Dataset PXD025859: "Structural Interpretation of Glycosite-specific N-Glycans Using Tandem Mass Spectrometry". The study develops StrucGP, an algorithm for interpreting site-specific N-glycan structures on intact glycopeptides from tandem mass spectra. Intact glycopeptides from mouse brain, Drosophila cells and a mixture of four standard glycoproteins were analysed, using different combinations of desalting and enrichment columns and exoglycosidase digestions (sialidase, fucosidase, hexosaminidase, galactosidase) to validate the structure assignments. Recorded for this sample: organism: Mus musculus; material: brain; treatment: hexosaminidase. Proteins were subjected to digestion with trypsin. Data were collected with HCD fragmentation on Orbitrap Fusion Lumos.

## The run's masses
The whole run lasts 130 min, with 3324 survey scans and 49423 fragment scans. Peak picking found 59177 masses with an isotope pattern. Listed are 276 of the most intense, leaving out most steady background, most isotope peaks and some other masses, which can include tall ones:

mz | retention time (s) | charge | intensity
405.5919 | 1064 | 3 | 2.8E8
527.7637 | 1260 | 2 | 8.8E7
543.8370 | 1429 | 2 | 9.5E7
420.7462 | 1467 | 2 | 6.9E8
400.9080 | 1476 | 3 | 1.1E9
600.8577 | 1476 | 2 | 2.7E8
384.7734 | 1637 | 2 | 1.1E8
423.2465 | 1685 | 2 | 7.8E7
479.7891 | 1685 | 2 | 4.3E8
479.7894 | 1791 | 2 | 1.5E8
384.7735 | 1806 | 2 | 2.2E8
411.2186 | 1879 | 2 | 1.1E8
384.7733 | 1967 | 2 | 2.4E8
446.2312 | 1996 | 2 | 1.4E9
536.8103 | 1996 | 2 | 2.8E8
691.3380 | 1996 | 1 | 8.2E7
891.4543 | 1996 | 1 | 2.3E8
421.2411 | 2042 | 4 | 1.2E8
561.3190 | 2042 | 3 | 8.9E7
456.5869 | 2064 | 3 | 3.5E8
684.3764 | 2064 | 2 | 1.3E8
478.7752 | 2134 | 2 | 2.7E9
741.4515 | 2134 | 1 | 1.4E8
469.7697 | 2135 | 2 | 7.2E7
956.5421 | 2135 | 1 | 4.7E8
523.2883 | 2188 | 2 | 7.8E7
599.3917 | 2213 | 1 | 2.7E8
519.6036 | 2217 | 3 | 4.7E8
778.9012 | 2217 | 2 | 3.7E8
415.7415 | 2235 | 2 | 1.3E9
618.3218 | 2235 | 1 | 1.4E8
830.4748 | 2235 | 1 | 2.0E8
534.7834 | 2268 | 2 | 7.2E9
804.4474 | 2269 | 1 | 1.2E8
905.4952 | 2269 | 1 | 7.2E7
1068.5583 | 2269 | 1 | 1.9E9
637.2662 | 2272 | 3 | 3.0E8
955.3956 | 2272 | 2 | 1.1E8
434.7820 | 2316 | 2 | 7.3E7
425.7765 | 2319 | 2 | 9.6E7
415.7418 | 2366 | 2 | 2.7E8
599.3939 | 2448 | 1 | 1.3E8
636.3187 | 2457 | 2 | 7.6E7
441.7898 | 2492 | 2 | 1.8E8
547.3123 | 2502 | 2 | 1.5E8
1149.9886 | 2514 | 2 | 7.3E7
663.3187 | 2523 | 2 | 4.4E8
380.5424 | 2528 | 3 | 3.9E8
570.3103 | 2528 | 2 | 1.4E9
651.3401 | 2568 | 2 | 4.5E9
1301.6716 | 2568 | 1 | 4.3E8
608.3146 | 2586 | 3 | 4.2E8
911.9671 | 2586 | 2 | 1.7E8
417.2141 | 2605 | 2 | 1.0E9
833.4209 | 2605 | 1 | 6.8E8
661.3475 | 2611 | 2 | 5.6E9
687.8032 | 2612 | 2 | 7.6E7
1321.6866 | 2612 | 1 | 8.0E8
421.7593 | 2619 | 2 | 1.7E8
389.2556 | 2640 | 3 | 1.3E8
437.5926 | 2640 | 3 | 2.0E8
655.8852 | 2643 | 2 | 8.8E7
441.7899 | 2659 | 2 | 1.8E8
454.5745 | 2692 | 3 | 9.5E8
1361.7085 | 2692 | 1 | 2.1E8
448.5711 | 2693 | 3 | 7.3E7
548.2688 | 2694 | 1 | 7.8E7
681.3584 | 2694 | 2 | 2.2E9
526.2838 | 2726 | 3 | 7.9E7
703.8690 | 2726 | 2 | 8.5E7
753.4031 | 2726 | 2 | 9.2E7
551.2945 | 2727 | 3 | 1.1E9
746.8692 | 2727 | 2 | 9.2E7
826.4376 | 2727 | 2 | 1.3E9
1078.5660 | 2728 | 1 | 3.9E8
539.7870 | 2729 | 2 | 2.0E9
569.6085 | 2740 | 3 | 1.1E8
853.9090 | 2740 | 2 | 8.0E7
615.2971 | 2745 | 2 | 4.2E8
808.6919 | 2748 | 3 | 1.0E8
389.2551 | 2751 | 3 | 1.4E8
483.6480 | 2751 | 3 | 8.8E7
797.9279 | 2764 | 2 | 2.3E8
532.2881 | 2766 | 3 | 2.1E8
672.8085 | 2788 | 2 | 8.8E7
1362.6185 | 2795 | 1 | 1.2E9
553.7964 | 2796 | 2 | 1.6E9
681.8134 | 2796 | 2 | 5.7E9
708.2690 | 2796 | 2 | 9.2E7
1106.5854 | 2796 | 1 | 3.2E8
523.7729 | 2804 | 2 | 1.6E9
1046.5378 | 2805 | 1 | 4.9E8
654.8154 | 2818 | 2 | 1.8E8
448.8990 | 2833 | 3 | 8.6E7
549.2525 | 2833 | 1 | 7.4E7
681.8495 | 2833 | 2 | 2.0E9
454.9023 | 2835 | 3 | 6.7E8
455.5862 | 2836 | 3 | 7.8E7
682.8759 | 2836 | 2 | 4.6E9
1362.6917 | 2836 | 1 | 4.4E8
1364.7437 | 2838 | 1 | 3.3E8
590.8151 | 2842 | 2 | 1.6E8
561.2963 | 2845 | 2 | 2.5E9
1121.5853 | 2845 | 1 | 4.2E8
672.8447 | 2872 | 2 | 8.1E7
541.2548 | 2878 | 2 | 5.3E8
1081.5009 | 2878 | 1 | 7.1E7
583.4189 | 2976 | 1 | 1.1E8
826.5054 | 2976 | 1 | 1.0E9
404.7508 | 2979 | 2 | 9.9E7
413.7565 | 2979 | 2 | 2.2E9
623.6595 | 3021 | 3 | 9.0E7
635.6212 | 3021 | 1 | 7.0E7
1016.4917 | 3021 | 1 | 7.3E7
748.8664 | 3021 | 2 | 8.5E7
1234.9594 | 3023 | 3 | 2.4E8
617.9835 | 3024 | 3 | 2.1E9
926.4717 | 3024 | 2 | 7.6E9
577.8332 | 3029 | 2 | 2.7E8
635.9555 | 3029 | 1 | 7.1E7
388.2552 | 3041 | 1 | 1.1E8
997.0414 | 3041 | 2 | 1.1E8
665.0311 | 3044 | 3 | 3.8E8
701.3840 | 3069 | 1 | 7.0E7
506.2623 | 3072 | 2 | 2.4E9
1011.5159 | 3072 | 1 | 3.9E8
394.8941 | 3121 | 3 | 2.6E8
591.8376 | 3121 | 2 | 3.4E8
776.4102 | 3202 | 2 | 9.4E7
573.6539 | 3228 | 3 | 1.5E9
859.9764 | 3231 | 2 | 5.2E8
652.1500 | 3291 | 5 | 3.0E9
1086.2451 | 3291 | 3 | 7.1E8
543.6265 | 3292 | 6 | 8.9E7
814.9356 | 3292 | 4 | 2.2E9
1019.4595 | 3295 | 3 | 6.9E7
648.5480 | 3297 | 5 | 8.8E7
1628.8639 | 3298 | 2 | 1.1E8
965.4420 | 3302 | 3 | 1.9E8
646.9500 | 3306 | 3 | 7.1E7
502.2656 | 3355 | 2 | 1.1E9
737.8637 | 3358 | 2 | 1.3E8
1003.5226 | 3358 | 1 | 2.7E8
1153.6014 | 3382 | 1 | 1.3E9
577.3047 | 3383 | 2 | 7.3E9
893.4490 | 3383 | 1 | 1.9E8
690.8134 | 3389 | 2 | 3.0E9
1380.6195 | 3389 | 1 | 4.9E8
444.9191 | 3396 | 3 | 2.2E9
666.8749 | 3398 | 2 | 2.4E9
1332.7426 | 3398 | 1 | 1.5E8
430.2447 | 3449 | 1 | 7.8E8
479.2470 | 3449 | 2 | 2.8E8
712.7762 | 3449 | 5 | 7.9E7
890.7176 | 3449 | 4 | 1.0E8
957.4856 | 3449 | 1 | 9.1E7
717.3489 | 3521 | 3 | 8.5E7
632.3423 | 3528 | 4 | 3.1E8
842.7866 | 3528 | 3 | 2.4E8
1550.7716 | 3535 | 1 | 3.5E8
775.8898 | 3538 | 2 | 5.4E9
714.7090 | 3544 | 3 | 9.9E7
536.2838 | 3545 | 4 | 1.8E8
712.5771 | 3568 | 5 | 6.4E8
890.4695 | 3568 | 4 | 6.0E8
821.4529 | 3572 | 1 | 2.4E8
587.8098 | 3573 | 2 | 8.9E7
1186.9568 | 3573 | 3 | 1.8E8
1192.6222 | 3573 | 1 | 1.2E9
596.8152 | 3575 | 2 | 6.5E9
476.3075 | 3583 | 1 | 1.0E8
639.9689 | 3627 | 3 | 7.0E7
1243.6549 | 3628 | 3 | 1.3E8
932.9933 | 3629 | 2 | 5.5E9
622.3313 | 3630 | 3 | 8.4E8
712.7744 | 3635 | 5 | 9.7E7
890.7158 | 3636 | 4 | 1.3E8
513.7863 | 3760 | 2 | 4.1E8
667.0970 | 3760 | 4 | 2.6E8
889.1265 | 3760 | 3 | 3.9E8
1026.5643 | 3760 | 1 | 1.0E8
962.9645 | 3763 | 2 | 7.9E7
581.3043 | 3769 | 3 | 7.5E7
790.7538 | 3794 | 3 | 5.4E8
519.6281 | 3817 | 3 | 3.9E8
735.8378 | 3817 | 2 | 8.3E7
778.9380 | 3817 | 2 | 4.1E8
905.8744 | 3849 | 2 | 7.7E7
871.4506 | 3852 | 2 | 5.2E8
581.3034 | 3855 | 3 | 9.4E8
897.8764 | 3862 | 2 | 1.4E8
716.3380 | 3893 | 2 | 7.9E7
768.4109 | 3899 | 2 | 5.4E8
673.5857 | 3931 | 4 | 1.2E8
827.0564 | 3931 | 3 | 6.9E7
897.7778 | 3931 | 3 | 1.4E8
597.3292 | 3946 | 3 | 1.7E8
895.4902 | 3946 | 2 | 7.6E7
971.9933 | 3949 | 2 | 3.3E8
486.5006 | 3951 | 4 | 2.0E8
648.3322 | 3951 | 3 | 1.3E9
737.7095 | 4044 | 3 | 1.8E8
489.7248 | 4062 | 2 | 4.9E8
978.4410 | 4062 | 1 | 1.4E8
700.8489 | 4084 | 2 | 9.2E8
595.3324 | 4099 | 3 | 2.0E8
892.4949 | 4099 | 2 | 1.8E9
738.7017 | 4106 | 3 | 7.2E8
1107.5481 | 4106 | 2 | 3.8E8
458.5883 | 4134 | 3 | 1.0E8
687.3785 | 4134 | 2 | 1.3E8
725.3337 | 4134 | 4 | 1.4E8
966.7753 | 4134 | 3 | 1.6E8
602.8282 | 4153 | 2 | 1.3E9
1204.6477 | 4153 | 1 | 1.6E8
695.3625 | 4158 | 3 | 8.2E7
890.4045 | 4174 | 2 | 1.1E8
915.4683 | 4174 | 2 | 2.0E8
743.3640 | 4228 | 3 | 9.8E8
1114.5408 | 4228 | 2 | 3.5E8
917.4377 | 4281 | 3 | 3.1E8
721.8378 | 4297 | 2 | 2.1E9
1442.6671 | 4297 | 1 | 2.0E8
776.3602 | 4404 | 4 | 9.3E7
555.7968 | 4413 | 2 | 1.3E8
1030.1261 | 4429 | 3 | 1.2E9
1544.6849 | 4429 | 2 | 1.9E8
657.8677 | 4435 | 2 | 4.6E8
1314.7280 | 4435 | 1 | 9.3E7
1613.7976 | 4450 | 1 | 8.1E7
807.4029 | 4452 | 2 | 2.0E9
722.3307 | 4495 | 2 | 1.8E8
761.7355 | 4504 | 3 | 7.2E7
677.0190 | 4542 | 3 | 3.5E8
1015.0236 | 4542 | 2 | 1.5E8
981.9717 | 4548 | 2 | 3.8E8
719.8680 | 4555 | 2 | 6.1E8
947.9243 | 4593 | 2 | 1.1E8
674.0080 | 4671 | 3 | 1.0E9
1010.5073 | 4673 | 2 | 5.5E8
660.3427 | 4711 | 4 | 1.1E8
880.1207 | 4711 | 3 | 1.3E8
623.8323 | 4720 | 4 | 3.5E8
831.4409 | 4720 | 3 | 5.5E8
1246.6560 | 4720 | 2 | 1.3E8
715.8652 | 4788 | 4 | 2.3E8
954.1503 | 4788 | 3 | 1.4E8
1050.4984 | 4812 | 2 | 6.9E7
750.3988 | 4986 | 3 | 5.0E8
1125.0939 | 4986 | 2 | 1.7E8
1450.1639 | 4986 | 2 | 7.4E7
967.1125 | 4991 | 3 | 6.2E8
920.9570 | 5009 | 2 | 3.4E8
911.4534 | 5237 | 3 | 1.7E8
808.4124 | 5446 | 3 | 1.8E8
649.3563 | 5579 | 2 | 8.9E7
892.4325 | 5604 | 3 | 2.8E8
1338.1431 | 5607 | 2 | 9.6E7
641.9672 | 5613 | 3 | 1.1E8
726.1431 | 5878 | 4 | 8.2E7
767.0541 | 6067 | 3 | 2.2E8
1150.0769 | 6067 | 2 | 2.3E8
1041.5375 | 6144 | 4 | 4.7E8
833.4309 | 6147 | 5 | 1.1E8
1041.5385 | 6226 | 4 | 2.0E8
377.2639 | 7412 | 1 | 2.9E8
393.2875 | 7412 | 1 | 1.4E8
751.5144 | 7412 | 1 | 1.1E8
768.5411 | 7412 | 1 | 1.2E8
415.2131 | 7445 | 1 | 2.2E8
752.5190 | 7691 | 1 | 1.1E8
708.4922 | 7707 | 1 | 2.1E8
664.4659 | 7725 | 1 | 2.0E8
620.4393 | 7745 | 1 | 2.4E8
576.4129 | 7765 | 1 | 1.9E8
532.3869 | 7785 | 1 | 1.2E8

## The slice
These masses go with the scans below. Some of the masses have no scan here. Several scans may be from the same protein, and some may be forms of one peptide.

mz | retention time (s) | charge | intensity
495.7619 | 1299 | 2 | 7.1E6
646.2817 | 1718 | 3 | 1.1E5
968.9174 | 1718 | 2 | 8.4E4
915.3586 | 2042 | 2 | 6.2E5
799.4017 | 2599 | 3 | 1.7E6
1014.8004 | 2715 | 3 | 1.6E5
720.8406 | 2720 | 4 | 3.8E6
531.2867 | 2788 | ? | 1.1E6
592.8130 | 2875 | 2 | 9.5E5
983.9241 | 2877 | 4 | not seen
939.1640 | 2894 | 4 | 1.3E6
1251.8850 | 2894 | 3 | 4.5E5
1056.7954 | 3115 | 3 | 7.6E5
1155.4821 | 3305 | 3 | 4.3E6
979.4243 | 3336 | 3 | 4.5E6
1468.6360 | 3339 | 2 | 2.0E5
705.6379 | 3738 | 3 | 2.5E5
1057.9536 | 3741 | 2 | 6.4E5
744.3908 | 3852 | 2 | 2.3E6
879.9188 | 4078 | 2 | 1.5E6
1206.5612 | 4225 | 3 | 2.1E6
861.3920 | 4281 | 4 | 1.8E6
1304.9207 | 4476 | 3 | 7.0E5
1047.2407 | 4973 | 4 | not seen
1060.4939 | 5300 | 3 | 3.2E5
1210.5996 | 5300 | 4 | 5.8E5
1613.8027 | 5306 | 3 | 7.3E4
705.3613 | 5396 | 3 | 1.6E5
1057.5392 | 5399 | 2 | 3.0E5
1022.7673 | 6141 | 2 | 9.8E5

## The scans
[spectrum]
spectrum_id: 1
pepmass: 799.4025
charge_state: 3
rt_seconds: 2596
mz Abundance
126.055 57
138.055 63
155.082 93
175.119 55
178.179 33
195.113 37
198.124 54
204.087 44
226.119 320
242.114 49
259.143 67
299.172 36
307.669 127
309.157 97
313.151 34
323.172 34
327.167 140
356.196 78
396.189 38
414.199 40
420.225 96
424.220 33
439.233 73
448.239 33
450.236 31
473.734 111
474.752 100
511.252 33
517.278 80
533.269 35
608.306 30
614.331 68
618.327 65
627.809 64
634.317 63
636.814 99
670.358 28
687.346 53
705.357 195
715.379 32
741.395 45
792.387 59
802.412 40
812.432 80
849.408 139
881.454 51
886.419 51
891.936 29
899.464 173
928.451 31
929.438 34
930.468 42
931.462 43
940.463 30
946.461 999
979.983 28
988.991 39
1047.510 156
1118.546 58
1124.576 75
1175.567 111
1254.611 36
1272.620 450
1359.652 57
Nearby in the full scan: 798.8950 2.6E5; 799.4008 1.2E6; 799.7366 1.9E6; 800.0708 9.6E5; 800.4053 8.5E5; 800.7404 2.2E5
Identified fragments: 175.119 y1, 533.269 y5, 634.317 y6, 705.357 y7, 792.387 y8, 849.408 y9, 946.461 y10, 473.734 y10++, 1047.510 y11, 1118.546 y12, 1175.567 y13, 1272.620 y14, 636.814 y14++, 1359.652 y15, 891.936 y20++, 940.463 y21++, 988.991 y22++, 226.119 b2, 323.172 b3, 420.225 b4, 517.278 b5, 614.331 b6, 1124.576 b12, 687.346 y7-H2O, 928.451 y10-H2O, 929.438 y10-NH3, 1254.611 y14-H2O, 627.809 y14-H2O++, 931.462 y21-H2O++, 979.983 y22-H2O++, 198.124 a2, 155.082 internal PG, 195.113 internal PP, 242.114 internal SPG, 313.151 internal ASPG, 327.167 internal PSAA, 414.199 internal PSAAS, 424.220 internal PPSAA, 450.236 internal PPPSA, 511.252 internal PPSAAS
Interpretation: PQPPPPPPSAASPGATPGSATASAER
Confidence: 0.90

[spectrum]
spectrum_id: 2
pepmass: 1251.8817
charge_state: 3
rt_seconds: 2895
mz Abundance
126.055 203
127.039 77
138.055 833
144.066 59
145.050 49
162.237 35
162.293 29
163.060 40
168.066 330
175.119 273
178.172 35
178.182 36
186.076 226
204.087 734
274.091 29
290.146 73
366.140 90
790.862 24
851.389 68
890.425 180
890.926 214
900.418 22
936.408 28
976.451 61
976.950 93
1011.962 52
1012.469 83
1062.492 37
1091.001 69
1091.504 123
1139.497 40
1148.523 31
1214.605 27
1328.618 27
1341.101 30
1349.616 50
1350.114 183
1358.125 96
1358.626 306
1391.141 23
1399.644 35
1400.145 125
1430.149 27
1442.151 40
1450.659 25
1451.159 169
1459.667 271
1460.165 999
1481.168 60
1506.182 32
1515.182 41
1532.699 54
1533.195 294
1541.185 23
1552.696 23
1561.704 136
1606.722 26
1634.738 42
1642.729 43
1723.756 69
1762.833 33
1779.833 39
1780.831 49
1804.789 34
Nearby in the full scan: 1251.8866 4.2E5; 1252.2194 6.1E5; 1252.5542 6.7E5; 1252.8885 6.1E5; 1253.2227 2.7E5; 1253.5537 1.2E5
Identified fragments: 175.119 y1, 290.146 y2, 851.389 y7, 1779.833 y15, 890.425 y15++, 976.451 y17++, 1011.962 y18++, 1062.492 y19++, 1091.001 y20++, 936.408 b10, 1561.704 y13-H2O, 1762.833 y15-NH3, 138.055 oxonium HexNAc fragment, 144.066 oxonium HexNAc fragment, 168.066 oxonium HexNAc-2H2O, 186.076 oxonium HexNAc-H2O, 204.087 oxonium HexNAc, 366.140 oxonium HexHexNAc, 1358.125 Y0++, 1459.667 Y1++, 1532.699 Y1+Fuc++, 890.926 y15++ isotope, 976.950 y17++ isotope, 1012.469 y18++ isotope, 1091.504 y20++ isotope, 1780.831 y15 isotope
Interpretation: IGSYN[Glycan:HexNAc2Hex3Fuc1]GTAGDSLSYHQGRPFSTEDR
Confidence: 0.90

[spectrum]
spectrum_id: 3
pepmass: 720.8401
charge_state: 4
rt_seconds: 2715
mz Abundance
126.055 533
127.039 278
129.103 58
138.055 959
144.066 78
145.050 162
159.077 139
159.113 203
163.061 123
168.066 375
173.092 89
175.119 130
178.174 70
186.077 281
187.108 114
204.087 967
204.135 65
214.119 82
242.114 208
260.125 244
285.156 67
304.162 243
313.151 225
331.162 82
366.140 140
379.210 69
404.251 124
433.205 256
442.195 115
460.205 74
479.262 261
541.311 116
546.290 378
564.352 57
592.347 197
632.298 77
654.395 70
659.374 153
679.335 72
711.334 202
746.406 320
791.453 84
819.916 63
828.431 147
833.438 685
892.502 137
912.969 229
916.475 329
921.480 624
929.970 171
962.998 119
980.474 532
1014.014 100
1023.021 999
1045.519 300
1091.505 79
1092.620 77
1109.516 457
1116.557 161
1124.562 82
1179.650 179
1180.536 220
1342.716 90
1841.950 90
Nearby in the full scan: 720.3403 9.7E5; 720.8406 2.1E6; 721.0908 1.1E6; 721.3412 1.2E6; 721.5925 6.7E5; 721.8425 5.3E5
Identified fragments: 204.135 y2, 159.113 y3++, 404.251 y4, 541.311 y5, 654.395 y6, 791.453 y7, 892.502 y8, 1092.620 y10, 1179.650 y11, 1342.716 y12, 828.431 y15++, 187.108 b2, 819.916 b15++, 129.103 y1-H2O, 138.055 oxonium HexNAc fragment, 144.066 oxonium HexNAc fragment, 168.066 oxonium HexNAc-2H2O, 186.077 oxonium HexNAc-H2O, 204.087 oxonium HexNAc, 366.140 oxonium HexHexNAc, 921.480 Y0++, 1023.021 Y1++, 1124.562 Y2++, 1841.950 Y0
Interpretation: SVAQNYSSITHLHSIGK with an N-glycan of about 1038 Da, composition not settled
Confidence: 0.90

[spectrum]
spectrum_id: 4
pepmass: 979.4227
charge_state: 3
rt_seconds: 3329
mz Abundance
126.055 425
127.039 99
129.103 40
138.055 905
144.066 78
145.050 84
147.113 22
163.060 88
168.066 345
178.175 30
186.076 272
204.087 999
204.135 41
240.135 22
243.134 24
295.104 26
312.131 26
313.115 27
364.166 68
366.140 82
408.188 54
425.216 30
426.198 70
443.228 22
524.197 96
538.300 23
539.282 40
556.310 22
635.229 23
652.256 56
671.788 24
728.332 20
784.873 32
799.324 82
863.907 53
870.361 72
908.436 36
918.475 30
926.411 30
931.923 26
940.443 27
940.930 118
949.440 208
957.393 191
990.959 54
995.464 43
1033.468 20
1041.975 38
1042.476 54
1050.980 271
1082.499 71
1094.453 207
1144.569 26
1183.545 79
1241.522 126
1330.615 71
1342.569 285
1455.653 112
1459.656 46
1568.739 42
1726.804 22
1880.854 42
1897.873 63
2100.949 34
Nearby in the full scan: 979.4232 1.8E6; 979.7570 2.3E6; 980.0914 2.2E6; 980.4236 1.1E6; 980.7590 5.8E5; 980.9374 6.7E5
Identified fragments: 147.113 y1, 204.135 y2, 364.166 y3, 524.197 y4, 652.256 y5, 799.324 y6, 870.361 y7, 957.393 y8, 1094.453 y9, 1241.522 y10, 1342.569 y11, 671.788 y11++, 1455.653 y12, 728.332 y12++, 1568.739 y13, 784.873 y13++, 1726.804 y15, 863.907 y15++, 443.228 b5, 556.310 b6, 129.103 y1-H2O, 635.229 y5-NH3, 312.131 b4-H2O, 313.115 b4-NH3, 425.216 b5-H2O, 426.198 b5-NH3, 538.300 b6-H2O, 539.282 b6-NH3, 138.055 oxonium HexNAc fragment, 144.066 oxonium HexNAc fragment, 168.066 oxonium HexNAc-2H2O, 186.076 oxonium HexNAc-H2O, 204.087 oxonium HexNAc, 366.140 oxonium HexHexNAc, 949.440 Y0++, 1050.980 Y1++, 1897.873 Y0, 2100.949 Y1
Interpretation: GNGTLITFHSAFQC[Carbamidomethyl]C[Carbamidomethyl]GK plus an N-glycan near 1038 Da; its composition is open
Confidence: 0.90

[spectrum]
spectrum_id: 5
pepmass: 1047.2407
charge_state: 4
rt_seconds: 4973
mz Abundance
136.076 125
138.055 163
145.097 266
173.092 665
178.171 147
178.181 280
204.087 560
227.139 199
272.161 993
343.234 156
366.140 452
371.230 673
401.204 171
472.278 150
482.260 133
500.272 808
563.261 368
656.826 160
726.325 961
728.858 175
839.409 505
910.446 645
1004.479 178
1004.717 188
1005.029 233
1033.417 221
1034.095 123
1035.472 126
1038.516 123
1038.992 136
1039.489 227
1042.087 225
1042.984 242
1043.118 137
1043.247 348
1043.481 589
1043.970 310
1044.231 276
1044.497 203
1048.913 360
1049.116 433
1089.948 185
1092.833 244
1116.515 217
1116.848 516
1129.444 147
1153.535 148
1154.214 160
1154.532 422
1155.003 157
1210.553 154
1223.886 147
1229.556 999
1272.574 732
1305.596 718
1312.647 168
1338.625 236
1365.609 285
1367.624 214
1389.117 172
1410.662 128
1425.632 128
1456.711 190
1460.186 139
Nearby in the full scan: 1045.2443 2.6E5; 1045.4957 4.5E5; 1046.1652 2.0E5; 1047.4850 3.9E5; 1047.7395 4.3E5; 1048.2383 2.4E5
Identified fragments: 1129.444 y9, 1365.609 y24++, 1456.711 b14, 728.858 b14++, 1005.029 b19++, 1042.984 precursor-NH3++++, 136.076 immonium Y
Interpretation: KVDGSLSPQWGTAEPTLQIPSVSFEDEGTYEC[Carbamidomethyl]EAENSK
Confidence: 0.60

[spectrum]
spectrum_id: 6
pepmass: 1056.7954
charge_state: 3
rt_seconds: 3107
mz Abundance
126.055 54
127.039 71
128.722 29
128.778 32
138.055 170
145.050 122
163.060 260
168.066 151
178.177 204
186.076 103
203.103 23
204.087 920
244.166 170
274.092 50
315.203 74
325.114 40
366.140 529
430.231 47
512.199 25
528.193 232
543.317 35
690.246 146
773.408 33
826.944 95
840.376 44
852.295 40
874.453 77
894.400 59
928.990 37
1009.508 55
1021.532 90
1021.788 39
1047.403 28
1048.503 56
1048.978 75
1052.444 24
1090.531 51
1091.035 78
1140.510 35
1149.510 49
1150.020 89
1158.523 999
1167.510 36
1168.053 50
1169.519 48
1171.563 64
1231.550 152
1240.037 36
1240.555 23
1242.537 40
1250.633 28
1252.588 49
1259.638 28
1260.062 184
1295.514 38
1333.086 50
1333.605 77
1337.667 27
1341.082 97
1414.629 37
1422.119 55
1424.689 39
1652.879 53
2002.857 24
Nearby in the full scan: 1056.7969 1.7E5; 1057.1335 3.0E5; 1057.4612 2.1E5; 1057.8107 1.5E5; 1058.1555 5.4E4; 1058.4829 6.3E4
Identified fragments: 244.166 y2, 315.203 y3, 430.231 y4, 543.317 y5, 773.408 y7, 874.453 y8, 1021.532 y9, 1250.633 y11, 1337.667 y12, 1424.689 y13, 138.055 oxonium HexNAc fragment, 168.066 oxonium HexNAc-2H2O, 186.076 oxonium HexNAc-H2O, 204.087 oxonium HexNAc, 366.140 oxonium HexHexNAc, 528.193 oxonium Hex2HexNAc, 840.376 Y2+++, 894.400 Y3+++, 1158.523 Y1++, 1260.062 Y2++, 1341.082 Y3++, 1422.119 Y4++, 203.103 internal TT
Interpretation: GTNESEASSTQFTTEIDAPK with an N-glycan of about 1054 Da, composition not settled, taking the precursor as the M+1 isotope peak
Confidence: 0.90

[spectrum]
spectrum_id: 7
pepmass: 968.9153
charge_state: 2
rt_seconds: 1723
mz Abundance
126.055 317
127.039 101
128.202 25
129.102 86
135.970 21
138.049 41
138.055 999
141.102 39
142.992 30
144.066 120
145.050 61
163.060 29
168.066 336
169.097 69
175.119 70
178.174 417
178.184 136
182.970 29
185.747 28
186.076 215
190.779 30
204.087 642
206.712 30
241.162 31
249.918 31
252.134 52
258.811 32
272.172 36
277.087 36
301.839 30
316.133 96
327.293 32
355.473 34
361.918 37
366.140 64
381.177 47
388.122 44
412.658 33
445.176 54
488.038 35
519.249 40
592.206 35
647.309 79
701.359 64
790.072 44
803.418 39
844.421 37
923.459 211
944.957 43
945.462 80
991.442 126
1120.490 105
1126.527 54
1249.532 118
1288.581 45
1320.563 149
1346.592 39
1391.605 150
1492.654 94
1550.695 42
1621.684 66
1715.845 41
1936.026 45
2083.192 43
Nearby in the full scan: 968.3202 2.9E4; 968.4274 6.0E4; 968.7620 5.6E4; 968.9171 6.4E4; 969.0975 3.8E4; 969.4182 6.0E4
Identified fragments: 175.119 y1, 519.249 y4, 647.309 y5, 991.442 y8, 1120.490 y9, 1249.532 y10, 1320.563 y11, 1391.605 y12, 1492.654 y13, 1621.684 y14, 169.097 b2, 316.133 b3, 445.176 b4, 252.134 b3-CH4SO, 381.177 b4-CH4SO, 141.102 a2
Interpretation: PAM[Oxidation]ETAAEENTEQSQER
Confidence: 0.99

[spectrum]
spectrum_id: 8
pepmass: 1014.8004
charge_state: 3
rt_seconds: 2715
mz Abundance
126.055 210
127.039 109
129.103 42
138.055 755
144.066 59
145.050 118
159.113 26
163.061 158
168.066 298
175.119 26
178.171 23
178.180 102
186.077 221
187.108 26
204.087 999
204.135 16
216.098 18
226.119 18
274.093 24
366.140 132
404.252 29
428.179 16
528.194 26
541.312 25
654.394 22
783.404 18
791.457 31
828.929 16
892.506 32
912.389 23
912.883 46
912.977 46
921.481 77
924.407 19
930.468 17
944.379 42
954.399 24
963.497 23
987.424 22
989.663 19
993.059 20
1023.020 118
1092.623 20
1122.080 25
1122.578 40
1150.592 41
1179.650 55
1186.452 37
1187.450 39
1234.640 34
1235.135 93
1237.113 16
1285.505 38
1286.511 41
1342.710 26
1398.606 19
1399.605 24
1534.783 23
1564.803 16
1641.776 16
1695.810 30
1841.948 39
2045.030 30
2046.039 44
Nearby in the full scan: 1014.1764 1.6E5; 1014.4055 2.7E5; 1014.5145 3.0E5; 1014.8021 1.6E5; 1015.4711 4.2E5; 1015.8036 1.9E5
Identified fragments: 204.135 y2, 159.113 y3++, 404.252 y4, 541.312 y5, 654.394 y6, 791.457 y7, 892.506 y8, 1092.623 y10, 1179.650 y11, 1342.710 y12, 187.108 b2, 129.103 y1-H2O, 138.055 oxonium HexNAc fragment, 144.066 oxonium HexNAc fragment, 168.066 oxonium HexNAc-2H2O, 186.077 oxonium HexNAc-H2O, 204.087 oxonium HexNAc, 366.140 oxonium HexHexNAc, 528.194 oxonium Hex2HexNAc, 921.481 Y0++, 1023.020 Y1++, 1841.948 Y0, 2045.030 Y1, 2046.039 Y1 isotope
Interpretation: SVAQNYSSITHLHSIGK plus an N-glycan near 1200 Da; its composition is open
Confidence: 0.90

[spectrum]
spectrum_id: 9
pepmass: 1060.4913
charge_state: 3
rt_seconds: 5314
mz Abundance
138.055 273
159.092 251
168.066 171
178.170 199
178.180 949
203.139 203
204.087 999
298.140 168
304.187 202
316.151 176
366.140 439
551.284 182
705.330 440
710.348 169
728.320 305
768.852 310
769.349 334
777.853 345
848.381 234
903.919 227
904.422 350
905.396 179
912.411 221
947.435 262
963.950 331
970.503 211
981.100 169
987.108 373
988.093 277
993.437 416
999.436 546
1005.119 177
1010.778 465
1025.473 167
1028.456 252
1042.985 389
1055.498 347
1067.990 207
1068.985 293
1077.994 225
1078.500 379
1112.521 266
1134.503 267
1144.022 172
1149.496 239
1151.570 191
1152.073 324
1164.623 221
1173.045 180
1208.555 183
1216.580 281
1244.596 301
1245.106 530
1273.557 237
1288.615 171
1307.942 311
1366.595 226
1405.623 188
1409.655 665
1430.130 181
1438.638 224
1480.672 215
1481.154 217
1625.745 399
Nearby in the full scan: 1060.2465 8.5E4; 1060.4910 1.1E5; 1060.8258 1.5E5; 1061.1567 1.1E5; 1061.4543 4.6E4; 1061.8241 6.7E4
Identified fragments: 203.139 y2, 304.187 y3, 1025.473 y9, 1625.745 y15, 1134.503 b10, 728.320 b13++, 777.853 b14++, 1028.456 b19++, 1077.994 b20++, 1273.557 b23++, 1438.638 b26++, 768.852 b14-H2O++, 769.349 b14-NH3++, 848.381 b16-NH3++, 905.396 b17-H2O++, 1068.985 b20-H2O++, 1430.130 b26-NH3++, 1078.500 b20++ isotope
Interpretation: LKEEEMADTSYGTVGTDDLVMMETTQTAL
Confidence: 0.90

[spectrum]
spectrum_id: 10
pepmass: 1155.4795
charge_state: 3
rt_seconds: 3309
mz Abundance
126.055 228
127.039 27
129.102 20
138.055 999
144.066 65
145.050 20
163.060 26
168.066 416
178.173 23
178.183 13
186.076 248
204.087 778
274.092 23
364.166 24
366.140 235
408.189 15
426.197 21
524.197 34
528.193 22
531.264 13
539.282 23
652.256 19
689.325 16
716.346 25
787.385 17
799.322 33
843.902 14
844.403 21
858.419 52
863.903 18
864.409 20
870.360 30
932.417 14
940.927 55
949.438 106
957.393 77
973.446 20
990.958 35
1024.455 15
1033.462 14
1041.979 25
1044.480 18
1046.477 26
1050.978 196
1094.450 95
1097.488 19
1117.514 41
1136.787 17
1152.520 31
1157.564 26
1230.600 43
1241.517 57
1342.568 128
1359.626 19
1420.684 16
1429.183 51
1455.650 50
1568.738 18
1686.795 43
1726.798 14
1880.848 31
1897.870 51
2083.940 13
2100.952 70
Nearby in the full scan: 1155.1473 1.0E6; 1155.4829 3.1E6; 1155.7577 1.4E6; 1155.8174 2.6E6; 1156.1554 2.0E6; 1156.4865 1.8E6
Identified fragments: 364.166 y3, 524.197 y4, 652.256 y5, 799.322 y6, 870.360 y7, 957.393 y8, 1094.450 y9, 1241.517 y10, 1342.568 y11, 1455.650 y12, 1568.738 y13, 1726.798 y15, 863.903 y15++, 129.102 y1-H2O, 426.197 b5-NH3, 539.282 b6-NH3, 138.055 oxonium HexNAc fragment, 144.066 oxonium HexNAc fragment, 168.066 oxonium HexNAc-2H2O, 186.076 oxonium HexNAc-H2O, 204.087 oxonium HexNAc, 366.140 oxonium HexHexNAc, 528.193 oxonium Hex2HexNAc, 949.438 Y0++, 1050.978 Y1++, 1152.520 Y2++, 1897.870 Y0, 2100.952 Y1, 864.409 y15++ isotope
Interpretation: GNGTLITFHSAFQC[Carbamidomethyl]C[Carbamidomethyl]GK plus an N-glycan near 1566 Da; its composition is open, taking the precursor as the M+1 isotope peak
Confidence: 0.90

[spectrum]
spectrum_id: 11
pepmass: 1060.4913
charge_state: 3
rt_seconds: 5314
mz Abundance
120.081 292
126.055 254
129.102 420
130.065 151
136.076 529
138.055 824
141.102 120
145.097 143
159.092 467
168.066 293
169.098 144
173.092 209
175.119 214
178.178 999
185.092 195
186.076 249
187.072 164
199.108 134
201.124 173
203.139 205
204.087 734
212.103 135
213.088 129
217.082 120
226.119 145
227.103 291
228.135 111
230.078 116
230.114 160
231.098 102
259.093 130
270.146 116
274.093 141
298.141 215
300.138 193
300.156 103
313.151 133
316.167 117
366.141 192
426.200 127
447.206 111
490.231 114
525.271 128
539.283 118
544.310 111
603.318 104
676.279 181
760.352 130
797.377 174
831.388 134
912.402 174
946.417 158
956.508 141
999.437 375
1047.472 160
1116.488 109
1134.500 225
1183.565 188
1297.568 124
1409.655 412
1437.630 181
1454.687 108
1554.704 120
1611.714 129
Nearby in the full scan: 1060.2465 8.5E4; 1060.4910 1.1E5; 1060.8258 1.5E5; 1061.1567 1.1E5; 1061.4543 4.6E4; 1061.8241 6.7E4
Identified fragments: 203.139 y2, 760.352 b6, 831.388 b7, 946.417 b8, 1047.472 b9, 1134.500 b10, 1297.568 b11, 1554.704 b14, 1611.714 b15, 1116.488 b10-H2O, 1437.630 b13-H2O, 136.076 immonium Y
Interpretation: LKEEEMADTSYGTVGTDDLVMMETTQTAL
Confidence: 0.90

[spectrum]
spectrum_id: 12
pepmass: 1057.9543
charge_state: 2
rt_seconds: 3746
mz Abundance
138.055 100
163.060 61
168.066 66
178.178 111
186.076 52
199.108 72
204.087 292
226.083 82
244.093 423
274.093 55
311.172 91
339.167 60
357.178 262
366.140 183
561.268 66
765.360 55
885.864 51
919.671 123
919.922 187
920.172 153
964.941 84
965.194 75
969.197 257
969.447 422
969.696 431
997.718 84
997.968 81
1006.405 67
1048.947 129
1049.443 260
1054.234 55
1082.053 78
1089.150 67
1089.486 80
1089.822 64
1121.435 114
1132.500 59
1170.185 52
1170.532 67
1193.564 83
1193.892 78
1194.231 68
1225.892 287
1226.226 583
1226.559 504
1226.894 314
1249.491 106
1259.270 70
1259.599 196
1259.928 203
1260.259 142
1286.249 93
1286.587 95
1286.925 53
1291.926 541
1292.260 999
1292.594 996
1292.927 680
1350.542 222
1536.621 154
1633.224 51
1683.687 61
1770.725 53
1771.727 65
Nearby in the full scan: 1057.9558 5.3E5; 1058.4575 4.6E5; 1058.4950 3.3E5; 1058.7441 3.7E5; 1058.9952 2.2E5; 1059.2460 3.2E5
Identified fragments: 561.268 y4, 1006.405 y8, 1121.435 y9, 1249.491 y10, 1350.542 y11, 1536.621 y12, 1770.725 y14, 885.864 y14++, 765.360 b7, 1683.687 b15, 1048.947 precursor-H2O++, 1049.443 precursor-NH3++, 1771.727 y14 isotope
Interpretation: STGVSFWTQDSDENEQER
Confidence: 0.90

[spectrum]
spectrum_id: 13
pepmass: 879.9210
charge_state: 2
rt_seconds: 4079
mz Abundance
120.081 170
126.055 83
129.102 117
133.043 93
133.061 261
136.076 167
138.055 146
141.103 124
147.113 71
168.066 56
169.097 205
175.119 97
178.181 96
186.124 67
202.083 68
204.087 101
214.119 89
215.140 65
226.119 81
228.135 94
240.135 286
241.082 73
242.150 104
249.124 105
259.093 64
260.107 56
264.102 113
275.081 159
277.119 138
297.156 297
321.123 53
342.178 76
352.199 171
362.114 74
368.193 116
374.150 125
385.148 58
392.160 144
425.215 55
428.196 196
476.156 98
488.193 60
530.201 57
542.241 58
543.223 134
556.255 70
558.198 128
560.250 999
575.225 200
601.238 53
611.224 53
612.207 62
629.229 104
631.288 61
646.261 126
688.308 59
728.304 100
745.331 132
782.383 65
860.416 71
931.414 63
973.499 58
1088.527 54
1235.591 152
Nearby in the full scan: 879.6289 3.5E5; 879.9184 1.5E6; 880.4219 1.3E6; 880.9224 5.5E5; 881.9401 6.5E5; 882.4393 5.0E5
Identified fragments: 133.061 y1, 264.102 y2, 321.123 y3, 392.160 y4, 560.250 y6, 631.288 y7, 688.308 y8, 202.083 b2, 362.114 b3, 476.156 b4, 575.225 b5, 646.261 b6, 745.331 b7, 374.150 y4-H2O, 543.223 y6-NH3, 558.198 b5-NH3, 629.229 b6-NH3, 728.304 b7-NH3, 226.119 internal GAP, 228.135 internal VGA, 240.135 internal APA, 260.107 internal AGM, 297.156 internal GAPA, 342.178 internal NVGA, 428.196 internal PAAGM, 488.193 internal NC[Carbamidomethyl]NV, 133.043 immonium C(cam)
Interpretation: SNC[Carbamidomethyl]NVAVINVGAPAAGMN
Confidence: 0.99

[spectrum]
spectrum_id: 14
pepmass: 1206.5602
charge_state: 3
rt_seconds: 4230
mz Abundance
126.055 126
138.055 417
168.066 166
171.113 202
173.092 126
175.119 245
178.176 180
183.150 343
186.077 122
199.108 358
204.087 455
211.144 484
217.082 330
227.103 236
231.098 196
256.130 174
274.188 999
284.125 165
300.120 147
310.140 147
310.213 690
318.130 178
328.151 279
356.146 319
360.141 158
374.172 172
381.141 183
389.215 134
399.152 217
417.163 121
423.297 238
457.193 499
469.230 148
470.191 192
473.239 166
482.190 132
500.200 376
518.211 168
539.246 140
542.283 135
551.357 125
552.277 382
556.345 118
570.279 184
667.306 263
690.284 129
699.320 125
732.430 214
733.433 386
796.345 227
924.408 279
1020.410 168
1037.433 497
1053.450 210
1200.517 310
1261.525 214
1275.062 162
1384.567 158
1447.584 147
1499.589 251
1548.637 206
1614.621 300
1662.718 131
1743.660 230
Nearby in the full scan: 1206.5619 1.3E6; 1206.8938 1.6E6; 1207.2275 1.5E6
Identified fragments: 690.284 y6, 1037.433 y9, 1261.525 y11, 1447.584 y13, 1548.637 y14, 1275.062 y24++, 417.163 b4, 518.211 b5, 1020.410 y9-NH3, 284.125 b3-H2O, 399.152 b4-H2O, 500.200 b5-H2O, 173.092 a2
Interpretation: EATDTPIVIQPASATETTQ[Deamidated]LTADSHPSYHTDGFN via the M+1 peak
Confidence: 0.45
Lower-ranked matches: EATDTPIVIQ[Deamidated]PASATETTQ[Deamidated]LTADSHPSYHTDGFN (confidence 0.05)
Deamidation and a 13C precursor both add about 1 Da.

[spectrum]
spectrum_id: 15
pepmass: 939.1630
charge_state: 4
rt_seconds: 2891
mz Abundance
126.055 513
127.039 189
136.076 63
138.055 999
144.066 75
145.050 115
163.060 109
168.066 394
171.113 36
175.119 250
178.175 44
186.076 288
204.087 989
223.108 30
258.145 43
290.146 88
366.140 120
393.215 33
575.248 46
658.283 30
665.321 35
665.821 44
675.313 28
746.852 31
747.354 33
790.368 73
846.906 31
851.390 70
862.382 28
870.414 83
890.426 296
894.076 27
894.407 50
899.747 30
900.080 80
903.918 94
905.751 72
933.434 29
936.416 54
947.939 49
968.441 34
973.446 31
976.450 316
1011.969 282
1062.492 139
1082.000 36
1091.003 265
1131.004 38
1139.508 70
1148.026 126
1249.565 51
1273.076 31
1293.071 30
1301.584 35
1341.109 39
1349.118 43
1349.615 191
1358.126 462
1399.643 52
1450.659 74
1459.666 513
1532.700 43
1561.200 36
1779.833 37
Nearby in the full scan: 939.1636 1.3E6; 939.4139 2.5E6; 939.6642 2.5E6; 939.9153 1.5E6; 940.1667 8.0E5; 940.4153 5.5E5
Identified fragments: 175.119 y1, 290.146 y2, 851.390 y7, 665.321 y11++, 746.852 y12++, 790.368 y13++, 846.906 y14++, 1779.833 y15, 890.426 y15++, 947.939 y16++, 976.450 y17++, 1011.969 y18++, 1062.492 y19++, 1091.003 y20++, 1148.026 y21++, 1273.076 y23++, 1301.584 y24++, 171.113 b2, 258.145 b3, 936.416 b10, 1082.000 y20-H2O++, 1139.508 y21-NH3++, 1293.071 y24-NH3++, 575.248 b6-NH3, 138.055 oxonium HexNAc fragment, 144.066 oxonium HexNAc fragment, 168.066 oxonium HexNAc-2H2O, 186.076 oxonium HexNAc-H2O, 204.087 oxonium HexNAc, 366.140 oxonium HexHexNAc, 905.751 Y0+++, 973.446 Y1+++, 1358.126 Y0++, 1459.666 Y1++, 1532.700 Y1+Fuc++, 1561.200 Y2++, 136.076 immonium Y, 665.821 y11++ isotope, 747.354 y12++ isotope
Interpretation: IGSYN[Glycan:HexNAc2Hex3Fuc1]GTAGDSLSYHQGRPFSTEDR
Confidence: 0.90

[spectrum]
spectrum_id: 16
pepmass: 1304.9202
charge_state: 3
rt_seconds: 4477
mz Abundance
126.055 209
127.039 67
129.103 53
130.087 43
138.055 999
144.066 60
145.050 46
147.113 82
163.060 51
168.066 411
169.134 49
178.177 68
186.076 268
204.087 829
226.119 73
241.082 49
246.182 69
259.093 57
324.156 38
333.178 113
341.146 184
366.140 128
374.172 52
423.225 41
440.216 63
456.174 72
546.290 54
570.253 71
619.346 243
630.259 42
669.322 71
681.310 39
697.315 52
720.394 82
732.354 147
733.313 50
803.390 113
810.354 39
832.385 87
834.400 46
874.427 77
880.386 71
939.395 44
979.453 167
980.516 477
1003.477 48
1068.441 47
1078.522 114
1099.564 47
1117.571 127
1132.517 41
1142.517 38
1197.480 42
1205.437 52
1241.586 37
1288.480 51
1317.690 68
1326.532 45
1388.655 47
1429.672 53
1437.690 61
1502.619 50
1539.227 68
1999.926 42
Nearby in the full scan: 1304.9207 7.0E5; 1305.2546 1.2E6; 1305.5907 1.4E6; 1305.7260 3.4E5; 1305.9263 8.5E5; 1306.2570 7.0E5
Identified fragments: 147.113 y1, 246.182 y2, 619.346 y5, 720.394 y6, 980.516 y8, 1117.571 y9, 1317.690 y11, 440.216 b5, 669.322 b7, 832.385 b8, 979.453 b9, 1078.522 b10, 1241.586 b11, 129.103 y1-H2O, 130.087 y1-NH3, 1099.564 y9-H2O, 169.134 a2, 138.055 oxonium HexNAc fragment, 144.066 oxonium HexNAc fragment, 168.066 oxonium HexNAc-2H2O, 186.076 oxonium HexNAc-H2O, 204.087 oxonium HexNAc, 366.140 oxonium HexHexNAc, 1437.690 Y0++, 1539.227 Y1++, 226.119 internal PGA, 341.146 internal PGAD, 374.172 internal PFE, 570.253 internal PGADTQ
Interpretation: VPGADTQYFVYSNDSIHPYTPFEVK with an N-glycan of about 1038 Da, composition not settled
Confidence: 0.90

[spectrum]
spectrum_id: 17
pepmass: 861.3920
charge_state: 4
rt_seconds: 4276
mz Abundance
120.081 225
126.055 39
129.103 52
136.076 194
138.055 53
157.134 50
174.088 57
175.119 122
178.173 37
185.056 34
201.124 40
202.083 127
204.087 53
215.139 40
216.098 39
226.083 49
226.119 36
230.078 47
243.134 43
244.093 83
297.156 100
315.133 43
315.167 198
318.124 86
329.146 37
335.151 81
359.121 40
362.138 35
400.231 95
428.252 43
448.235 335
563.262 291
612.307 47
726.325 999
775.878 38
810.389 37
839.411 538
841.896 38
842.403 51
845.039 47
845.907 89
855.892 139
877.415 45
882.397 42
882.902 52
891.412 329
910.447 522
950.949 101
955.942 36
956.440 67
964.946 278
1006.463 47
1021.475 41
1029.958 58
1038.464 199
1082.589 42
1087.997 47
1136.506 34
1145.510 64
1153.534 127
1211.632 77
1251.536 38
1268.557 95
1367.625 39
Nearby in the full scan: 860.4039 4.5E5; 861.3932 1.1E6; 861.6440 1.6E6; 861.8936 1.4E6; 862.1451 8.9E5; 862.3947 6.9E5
Identified fragments: 175.119 y1, 726.325 y6, 839.411 y7, 1367.625 y12, 1038.464 b18++, 1136.506 b10-H2O, 1029.958 b18-NH3++, 315.167 a3, 315.133 internal GQE, 120.081 immonium F
Interpretation: VQDHRSEQSSMSIEFGQESPEQSLAMDFSR
Confidence: 0.60

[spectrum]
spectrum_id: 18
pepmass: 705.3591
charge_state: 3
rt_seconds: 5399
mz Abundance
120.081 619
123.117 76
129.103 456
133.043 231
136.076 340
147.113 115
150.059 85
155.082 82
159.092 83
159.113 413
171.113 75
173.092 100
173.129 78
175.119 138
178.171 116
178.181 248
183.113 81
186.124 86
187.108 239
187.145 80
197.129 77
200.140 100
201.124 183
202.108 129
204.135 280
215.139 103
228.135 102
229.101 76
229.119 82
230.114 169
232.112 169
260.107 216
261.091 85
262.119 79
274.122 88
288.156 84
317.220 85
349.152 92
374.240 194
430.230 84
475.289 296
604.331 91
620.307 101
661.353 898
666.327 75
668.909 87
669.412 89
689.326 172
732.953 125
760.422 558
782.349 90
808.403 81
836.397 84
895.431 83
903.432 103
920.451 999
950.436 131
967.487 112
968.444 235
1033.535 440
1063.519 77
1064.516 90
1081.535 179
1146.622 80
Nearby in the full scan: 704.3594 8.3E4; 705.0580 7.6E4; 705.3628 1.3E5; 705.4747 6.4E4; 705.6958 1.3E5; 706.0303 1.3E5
Identified fragments: 147.113 y1, 204.135 y2, 317.220 y3, 159.113 y3++, 374.240 y4, 475.289 y5, 604.331 y6, 661.353 y7, 760.422 y8, 920.451 y9, 1033.535 y10, 1146.622 y11, 187.108 b2, 288.156 b3, 620.307 b6, 968.444 b9, 1081.535 b10, 129.103 y1-H2O, 186.124 y2-H2O, 903.432 y9-NH3, 689.326 b7-H2O, 836.397 b8-H2O, 950.436 b9-H2O, 1063.519 b10-H2O, 1064.516 b10-NH3, 171.113 internal GI, 173.129 internal VT-CO, 183.113 internal VT-H2O, 200.140 internal NI-CO, 201.124 internal VT, 228.135 internal NI, 230.114 internal TQ, 232.112 internal C[Carbamidomethyl]V-CO, 260.107 internal C[Carbamidomethyl]V, 262.119 internal FN, 274.122 internal LC[Carbamidomethyl], 349.152 internal SFN, 120.081 immonium F, 133.043 immonium C(cam)
Interpretation: SVTQGFSFNILC[Carbamidomethyl]VGETGIGK
Confidence: 0.99

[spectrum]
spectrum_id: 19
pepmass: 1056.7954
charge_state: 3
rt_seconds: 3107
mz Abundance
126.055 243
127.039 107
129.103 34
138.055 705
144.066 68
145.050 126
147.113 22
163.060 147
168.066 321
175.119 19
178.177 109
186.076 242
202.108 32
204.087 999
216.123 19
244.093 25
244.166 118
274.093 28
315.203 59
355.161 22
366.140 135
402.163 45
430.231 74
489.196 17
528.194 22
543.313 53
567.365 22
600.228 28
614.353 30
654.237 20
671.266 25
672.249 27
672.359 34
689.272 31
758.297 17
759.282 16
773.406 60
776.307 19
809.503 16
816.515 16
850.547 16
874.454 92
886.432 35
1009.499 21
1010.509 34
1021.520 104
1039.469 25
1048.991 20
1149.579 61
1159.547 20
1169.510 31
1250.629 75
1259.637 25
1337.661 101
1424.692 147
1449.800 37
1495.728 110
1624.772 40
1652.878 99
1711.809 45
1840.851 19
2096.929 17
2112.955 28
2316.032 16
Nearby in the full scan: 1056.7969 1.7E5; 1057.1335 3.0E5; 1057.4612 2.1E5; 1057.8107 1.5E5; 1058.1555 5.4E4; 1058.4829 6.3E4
Identified fragments: 147.113 y1, 244.166 y2, 315.203 y3, 430.231 y4, 543.313 y5, 672.359 y6, 773.406 y7, 874.454 y8, 1021.520 y9, 1149.579 y10, 1250.629 y11, 1337.661 y12, 1424.692 y13, 1495.728 y14, 1624.772 y15, 1711.809 y16, 1840.851 y17, 402.163 b4, 489.196 b5, 689.272 b7, 776.307 b8, 129.103 y1-H2O, 600.228 b6-H2O, 671.266 b7-H2O, 672.249 b7-NH3, 758.297 b8-H2O, 759.282 b8-NH3, 138.055 oxonium HexNAc fragment, 144.066 oxonium HexNAc fragment, 168.066 oxonium HexNAc-2H2O, 186.076 oxonium HexNAc-H2O, 204.087 oxonium HexNAc, 366.140 oxonium HexHexNAc, 528.194 oxonium Hex2HexNAc, 2112.955 Y0, 2316.032 Y1, 244.093 internal NE
Interpretation: GTNESEASSTQFTTEIDAPK with an N-glycan of about 1054 Da, composition not settled, taking the precursor as the M+1 isotope peak
Confidence: 0.90

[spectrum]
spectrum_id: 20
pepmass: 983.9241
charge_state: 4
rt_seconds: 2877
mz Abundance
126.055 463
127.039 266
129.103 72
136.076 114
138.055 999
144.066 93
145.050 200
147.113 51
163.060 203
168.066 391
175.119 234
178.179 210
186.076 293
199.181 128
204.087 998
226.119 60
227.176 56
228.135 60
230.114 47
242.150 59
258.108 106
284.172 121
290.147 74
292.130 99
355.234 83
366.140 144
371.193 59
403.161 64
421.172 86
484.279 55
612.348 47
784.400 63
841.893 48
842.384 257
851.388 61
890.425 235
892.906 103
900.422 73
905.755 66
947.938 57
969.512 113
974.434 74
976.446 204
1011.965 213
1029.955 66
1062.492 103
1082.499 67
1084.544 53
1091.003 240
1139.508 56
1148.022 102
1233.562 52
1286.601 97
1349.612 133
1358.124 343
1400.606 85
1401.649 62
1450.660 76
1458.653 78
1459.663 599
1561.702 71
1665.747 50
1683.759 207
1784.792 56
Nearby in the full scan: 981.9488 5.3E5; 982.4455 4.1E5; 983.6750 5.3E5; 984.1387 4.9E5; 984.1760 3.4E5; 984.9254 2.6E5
Identified fragments: 175.119 y1, 290.147 y2, 851.388 y7, 890.425 y15++, 947.938 y16++, 976.446 y17++, 1011.965 y18++, 1062.492 y19++, 1091.003 y20++, 1148.022 y21++, 1561.702 y13-H2O, 1139.508 y21-NH3++, 138.055 oxonium HexNAc fragment, 144.066 oxonium HexNAc fragment, 168.066 oxonium HexNAc-2H2O, 186.076 oxonium HexNAc-H2O, 204.087 oxonium HexNAc, 366.140 oxonium HexHexNAc, 905.755 Y0+++, 1358.124 Y0++, 1459.663 Y1++, 230.114 internal GTA, 136.076 immonium Y
Interpretation: IGSYN[Glycan:HexNAc2Hex5]GTAGDSLSYHQGRPFSTEDR via the M+1 peak
Confidence: 0.90

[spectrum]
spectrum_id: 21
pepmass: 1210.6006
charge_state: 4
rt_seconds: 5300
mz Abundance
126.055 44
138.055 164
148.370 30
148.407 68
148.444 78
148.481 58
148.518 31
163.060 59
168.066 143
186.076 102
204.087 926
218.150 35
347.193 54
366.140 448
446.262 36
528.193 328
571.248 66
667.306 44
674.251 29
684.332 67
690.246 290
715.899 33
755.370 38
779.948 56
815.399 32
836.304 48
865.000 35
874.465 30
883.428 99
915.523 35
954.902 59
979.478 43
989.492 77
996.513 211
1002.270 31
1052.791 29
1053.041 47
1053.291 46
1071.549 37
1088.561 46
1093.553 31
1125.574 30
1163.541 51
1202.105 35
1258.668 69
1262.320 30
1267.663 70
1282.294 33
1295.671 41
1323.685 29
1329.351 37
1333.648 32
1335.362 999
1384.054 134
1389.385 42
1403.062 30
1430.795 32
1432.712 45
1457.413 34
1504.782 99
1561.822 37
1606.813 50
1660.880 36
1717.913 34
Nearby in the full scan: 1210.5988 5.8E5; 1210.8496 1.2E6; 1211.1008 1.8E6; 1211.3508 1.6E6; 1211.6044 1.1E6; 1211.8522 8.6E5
Identified fragments: 1430.795 y13, 715.899 y13++, 779.948 y14++, 865.000 y16++, 915.523 y17++, 874.465 y24+++, 571.248 b6, 684.332 b7, 755.370 b8, 883.428 b9, 996.513 b10, 667.306 b7-NH3, 979.478 b10-NH3, 138.055 oxonium HexNAc fragment, 168.066 oxonium HexNAc-2H2O, 186.076 oxonium HexNAc-H2O, 204.087 oxonium HexNAc, 366.140 oxonium HexHexNAc, 528.193 oxonium Hex2HexNAc, 1267.663 Y0+++, 1335.362 Y1+++, 1384.054 Y1+Fuc+++, 1403.062 Y2+++
Interpretation: NNEGGVIAQLPSDVTSFNQTGLKPGEEYIVNVVALK, glycosylated (about 1038 Da of glycan, composition uncertain)
Confidence: 0.90

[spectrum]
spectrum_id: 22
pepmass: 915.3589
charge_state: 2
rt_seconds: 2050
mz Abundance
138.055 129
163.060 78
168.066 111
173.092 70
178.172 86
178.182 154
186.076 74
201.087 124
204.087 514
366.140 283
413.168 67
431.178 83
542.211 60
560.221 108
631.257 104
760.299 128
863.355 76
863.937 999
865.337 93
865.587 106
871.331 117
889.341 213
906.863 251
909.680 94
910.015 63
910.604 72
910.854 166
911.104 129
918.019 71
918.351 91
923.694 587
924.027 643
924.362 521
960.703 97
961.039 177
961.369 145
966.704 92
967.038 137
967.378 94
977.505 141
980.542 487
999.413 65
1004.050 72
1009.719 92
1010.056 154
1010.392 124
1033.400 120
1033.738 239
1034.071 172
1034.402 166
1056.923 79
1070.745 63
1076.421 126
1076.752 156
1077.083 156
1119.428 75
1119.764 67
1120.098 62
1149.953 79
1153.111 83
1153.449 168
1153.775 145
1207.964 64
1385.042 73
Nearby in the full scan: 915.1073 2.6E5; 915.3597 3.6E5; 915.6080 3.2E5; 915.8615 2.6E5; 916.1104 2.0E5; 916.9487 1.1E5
Identified fragments: 201.087 b2, 431.178 b4, 560.221 b5, 631.257 b6, 760.299 b7, 889.341 b8, 413.168 b4-H2O, 542.211 b5-H2O, 871.331 b8-H2O, 173.092 a2
Interpretation: AETEEAEEPEEDGEEH
Confidence: 0.65

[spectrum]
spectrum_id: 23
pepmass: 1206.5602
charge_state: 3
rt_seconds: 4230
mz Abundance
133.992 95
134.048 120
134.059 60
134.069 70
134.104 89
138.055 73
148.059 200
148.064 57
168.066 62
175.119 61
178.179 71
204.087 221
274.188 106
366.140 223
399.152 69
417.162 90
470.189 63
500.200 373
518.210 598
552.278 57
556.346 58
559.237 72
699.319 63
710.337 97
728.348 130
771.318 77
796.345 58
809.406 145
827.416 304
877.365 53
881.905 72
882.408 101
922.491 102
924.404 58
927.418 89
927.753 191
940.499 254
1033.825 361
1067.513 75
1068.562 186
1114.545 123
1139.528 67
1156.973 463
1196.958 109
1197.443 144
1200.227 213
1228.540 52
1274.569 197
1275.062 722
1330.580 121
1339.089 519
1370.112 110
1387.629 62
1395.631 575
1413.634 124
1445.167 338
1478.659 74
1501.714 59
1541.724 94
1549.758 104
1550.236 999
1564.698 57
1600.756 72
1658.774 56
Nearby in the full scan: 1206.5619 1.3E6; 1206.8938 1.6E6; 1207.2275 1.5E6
Identified fragments: 1275.062 y24++, 1339.089 y25++, 1395.631 y26++, 1445.167 y27++, 1501.714 y28++, 1550.236 y29++, 1600.756 y30++, 1139.528 y32+++, 417.162 b4, 518.210 b5, 728.348 b7, 827.416 b8, 940.499 b9, 1068.562 b10, 1330.580 y25-NH3++, 1541.724 y29-NH3++, 399.152 b4-H2O, 500.200 b5-H2O, 710.337 b7-H2O, 809.406 b8-H2O, 922.491 b9-H2O, 1200.227 precursor-H2O+++
Interpretation: EATDTPIVIQPASATETTQ[Deamidated]LTADSHPSYHTDGFN via the M+1 peak
Confidence: 0.60

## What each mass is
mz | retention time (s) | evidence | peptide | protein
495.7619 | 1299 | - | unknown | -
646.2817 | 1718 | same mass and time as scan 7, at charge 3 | PAM[Oxidation]ETAAEENTEQSQER | Gpm6b
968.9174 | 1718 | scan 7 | PAM[Oxidation]ETAAEENTEQSQER | Gpm6b
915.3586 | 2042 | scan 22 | AETEEAEEPEEDGEEH (uncertain) | MAP1B, if the peptide is right
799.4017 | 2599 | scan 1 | PQPPPPPPSAASPGATPGSATASAER | -
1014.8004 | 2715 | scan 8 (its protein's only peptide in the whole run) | SVAQNYSSITHLHSIGK plus an N-glycan near 1200 Da; its composition is open | Cpm (rests on one peptide)
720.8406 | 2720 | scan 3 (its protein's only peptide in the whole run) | SVAQNYSSITHLHSIGK plus an N-glycan near 1038 Da; its composition is open | Cpm (rests on one peptide)
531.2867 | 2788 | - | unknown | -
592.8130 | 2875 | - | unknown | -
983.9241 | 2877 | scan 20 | IGSYN[Glycan:HexNAc2Hex5]GTAGDSLSYHQGRPFSTEDR via the M+1 peak | Tnr
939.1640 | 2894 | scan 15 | IGSYN[Glycan:HexNAc2Hex3Fuc1]GTAGDSLSYHQGRPFSTEDR | Tnr
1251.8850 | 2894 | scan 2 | IGSYN[Glycan:HexNAc2Hex3Fuc1]GTAGDSLSYHQGRPFSTEDR | Tnr
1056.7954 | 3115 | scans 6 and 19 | GTNESEASSTQFTTEIDAPK, glycosylated (about 1054 Da of glycan, composition uncertain), taking the precursor as the M+1 isotope peak | Tnr
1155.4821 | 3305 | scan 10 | GNGTLITFHSAFQC[Carbamidomethyl]C[Carbamidomethyl]GK carrying about 1566 Da of N-glycan of unsettled composition, taking the precursor as the M+1 isotope peak | Tspan2
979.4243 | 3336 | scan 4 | GNGTLITFHSAFQC[Carbamidomethyl]C[Carbamidomethyl]GK with an N-glycan of about 1038 Da, composition not settled | Tspan2
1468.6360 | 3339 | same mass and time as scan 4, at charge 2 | GNGTLITFHSAFQC[Carbamidomethyl]C[Carbamidomethyl]GK plus an N-glycan near 1038 Da; its composition is open | Tspan2
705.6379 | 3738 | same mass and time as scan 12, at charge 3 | STGVSFWTQDSDENEQER | Ppp1r12a
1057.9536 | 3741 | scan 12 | STGVSFWTQDSDENEQER | Ppp1r12a
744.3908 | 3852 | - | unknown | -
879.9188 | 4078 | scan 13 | SNC[Carbamidomethyl]NVAVINVGAPAAGMN | Pfkp
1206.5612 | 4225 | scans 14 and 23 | EATDTPIVIQPASATETTQ[Deamidated]LTADSHPSYHTDGFN via the M+1 peak (uncertain) | Dnajc5, if the peptide is right
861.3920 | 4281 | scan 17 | VQDHRSEQSSMSIEFGQESPEQSLAMDFSR (uncertain) | MAP1B, if the peptide is right
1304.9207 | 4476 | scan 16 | VPGADTQYFVYSNDSIHPYTPFEVK, glycosylated (about 1038 Da of glycan, composition uncertain) | Cntn2
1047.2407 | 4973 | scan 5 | KVDGSLSPQWGTAEPTLQIPSVSFEDEGTYEC[Carbamidomethyl]EAENSK (uncertain) | Cntn2, if the peptide is right
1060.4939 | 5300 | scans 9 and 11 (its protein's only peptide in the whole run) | LKEEEMADTSYGTVGTDDLVMMETTQTAL | Slc10a4 (rests on one peptide)
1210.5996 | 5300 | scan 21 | NNEGGVIAQLPSDVTSFNQTGLKPGEEYIVNVVALK, glycosylated (about 1038 Da of glycan, composition uncertain) | Tnr
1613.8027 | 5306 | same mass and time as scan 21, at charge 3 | NNEGGVIAQLPSDVTSFNQTGLKPGEEYIVNVVALK carrying about 1038 Da of N-glycan of unsettled composition | Tnr
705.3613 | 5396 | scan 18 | SVTQGFSFNILC[Carbamidomethyl]VGETGIGK | Septin8
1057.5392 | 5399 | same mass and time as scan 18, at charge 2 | SVTQGFSFNILC[Carbamidomethyl]VGETGIGK | Septin8
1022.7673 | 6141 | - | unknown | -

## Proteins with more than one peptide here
- Scans 2, 6, 15, 19, 20 and 21: 3 peptides of Tenascin-R (Tnr, Q8BYI9). These scans cover residues 453-488, 579-598 and 1257-1281 of its 1358 residues.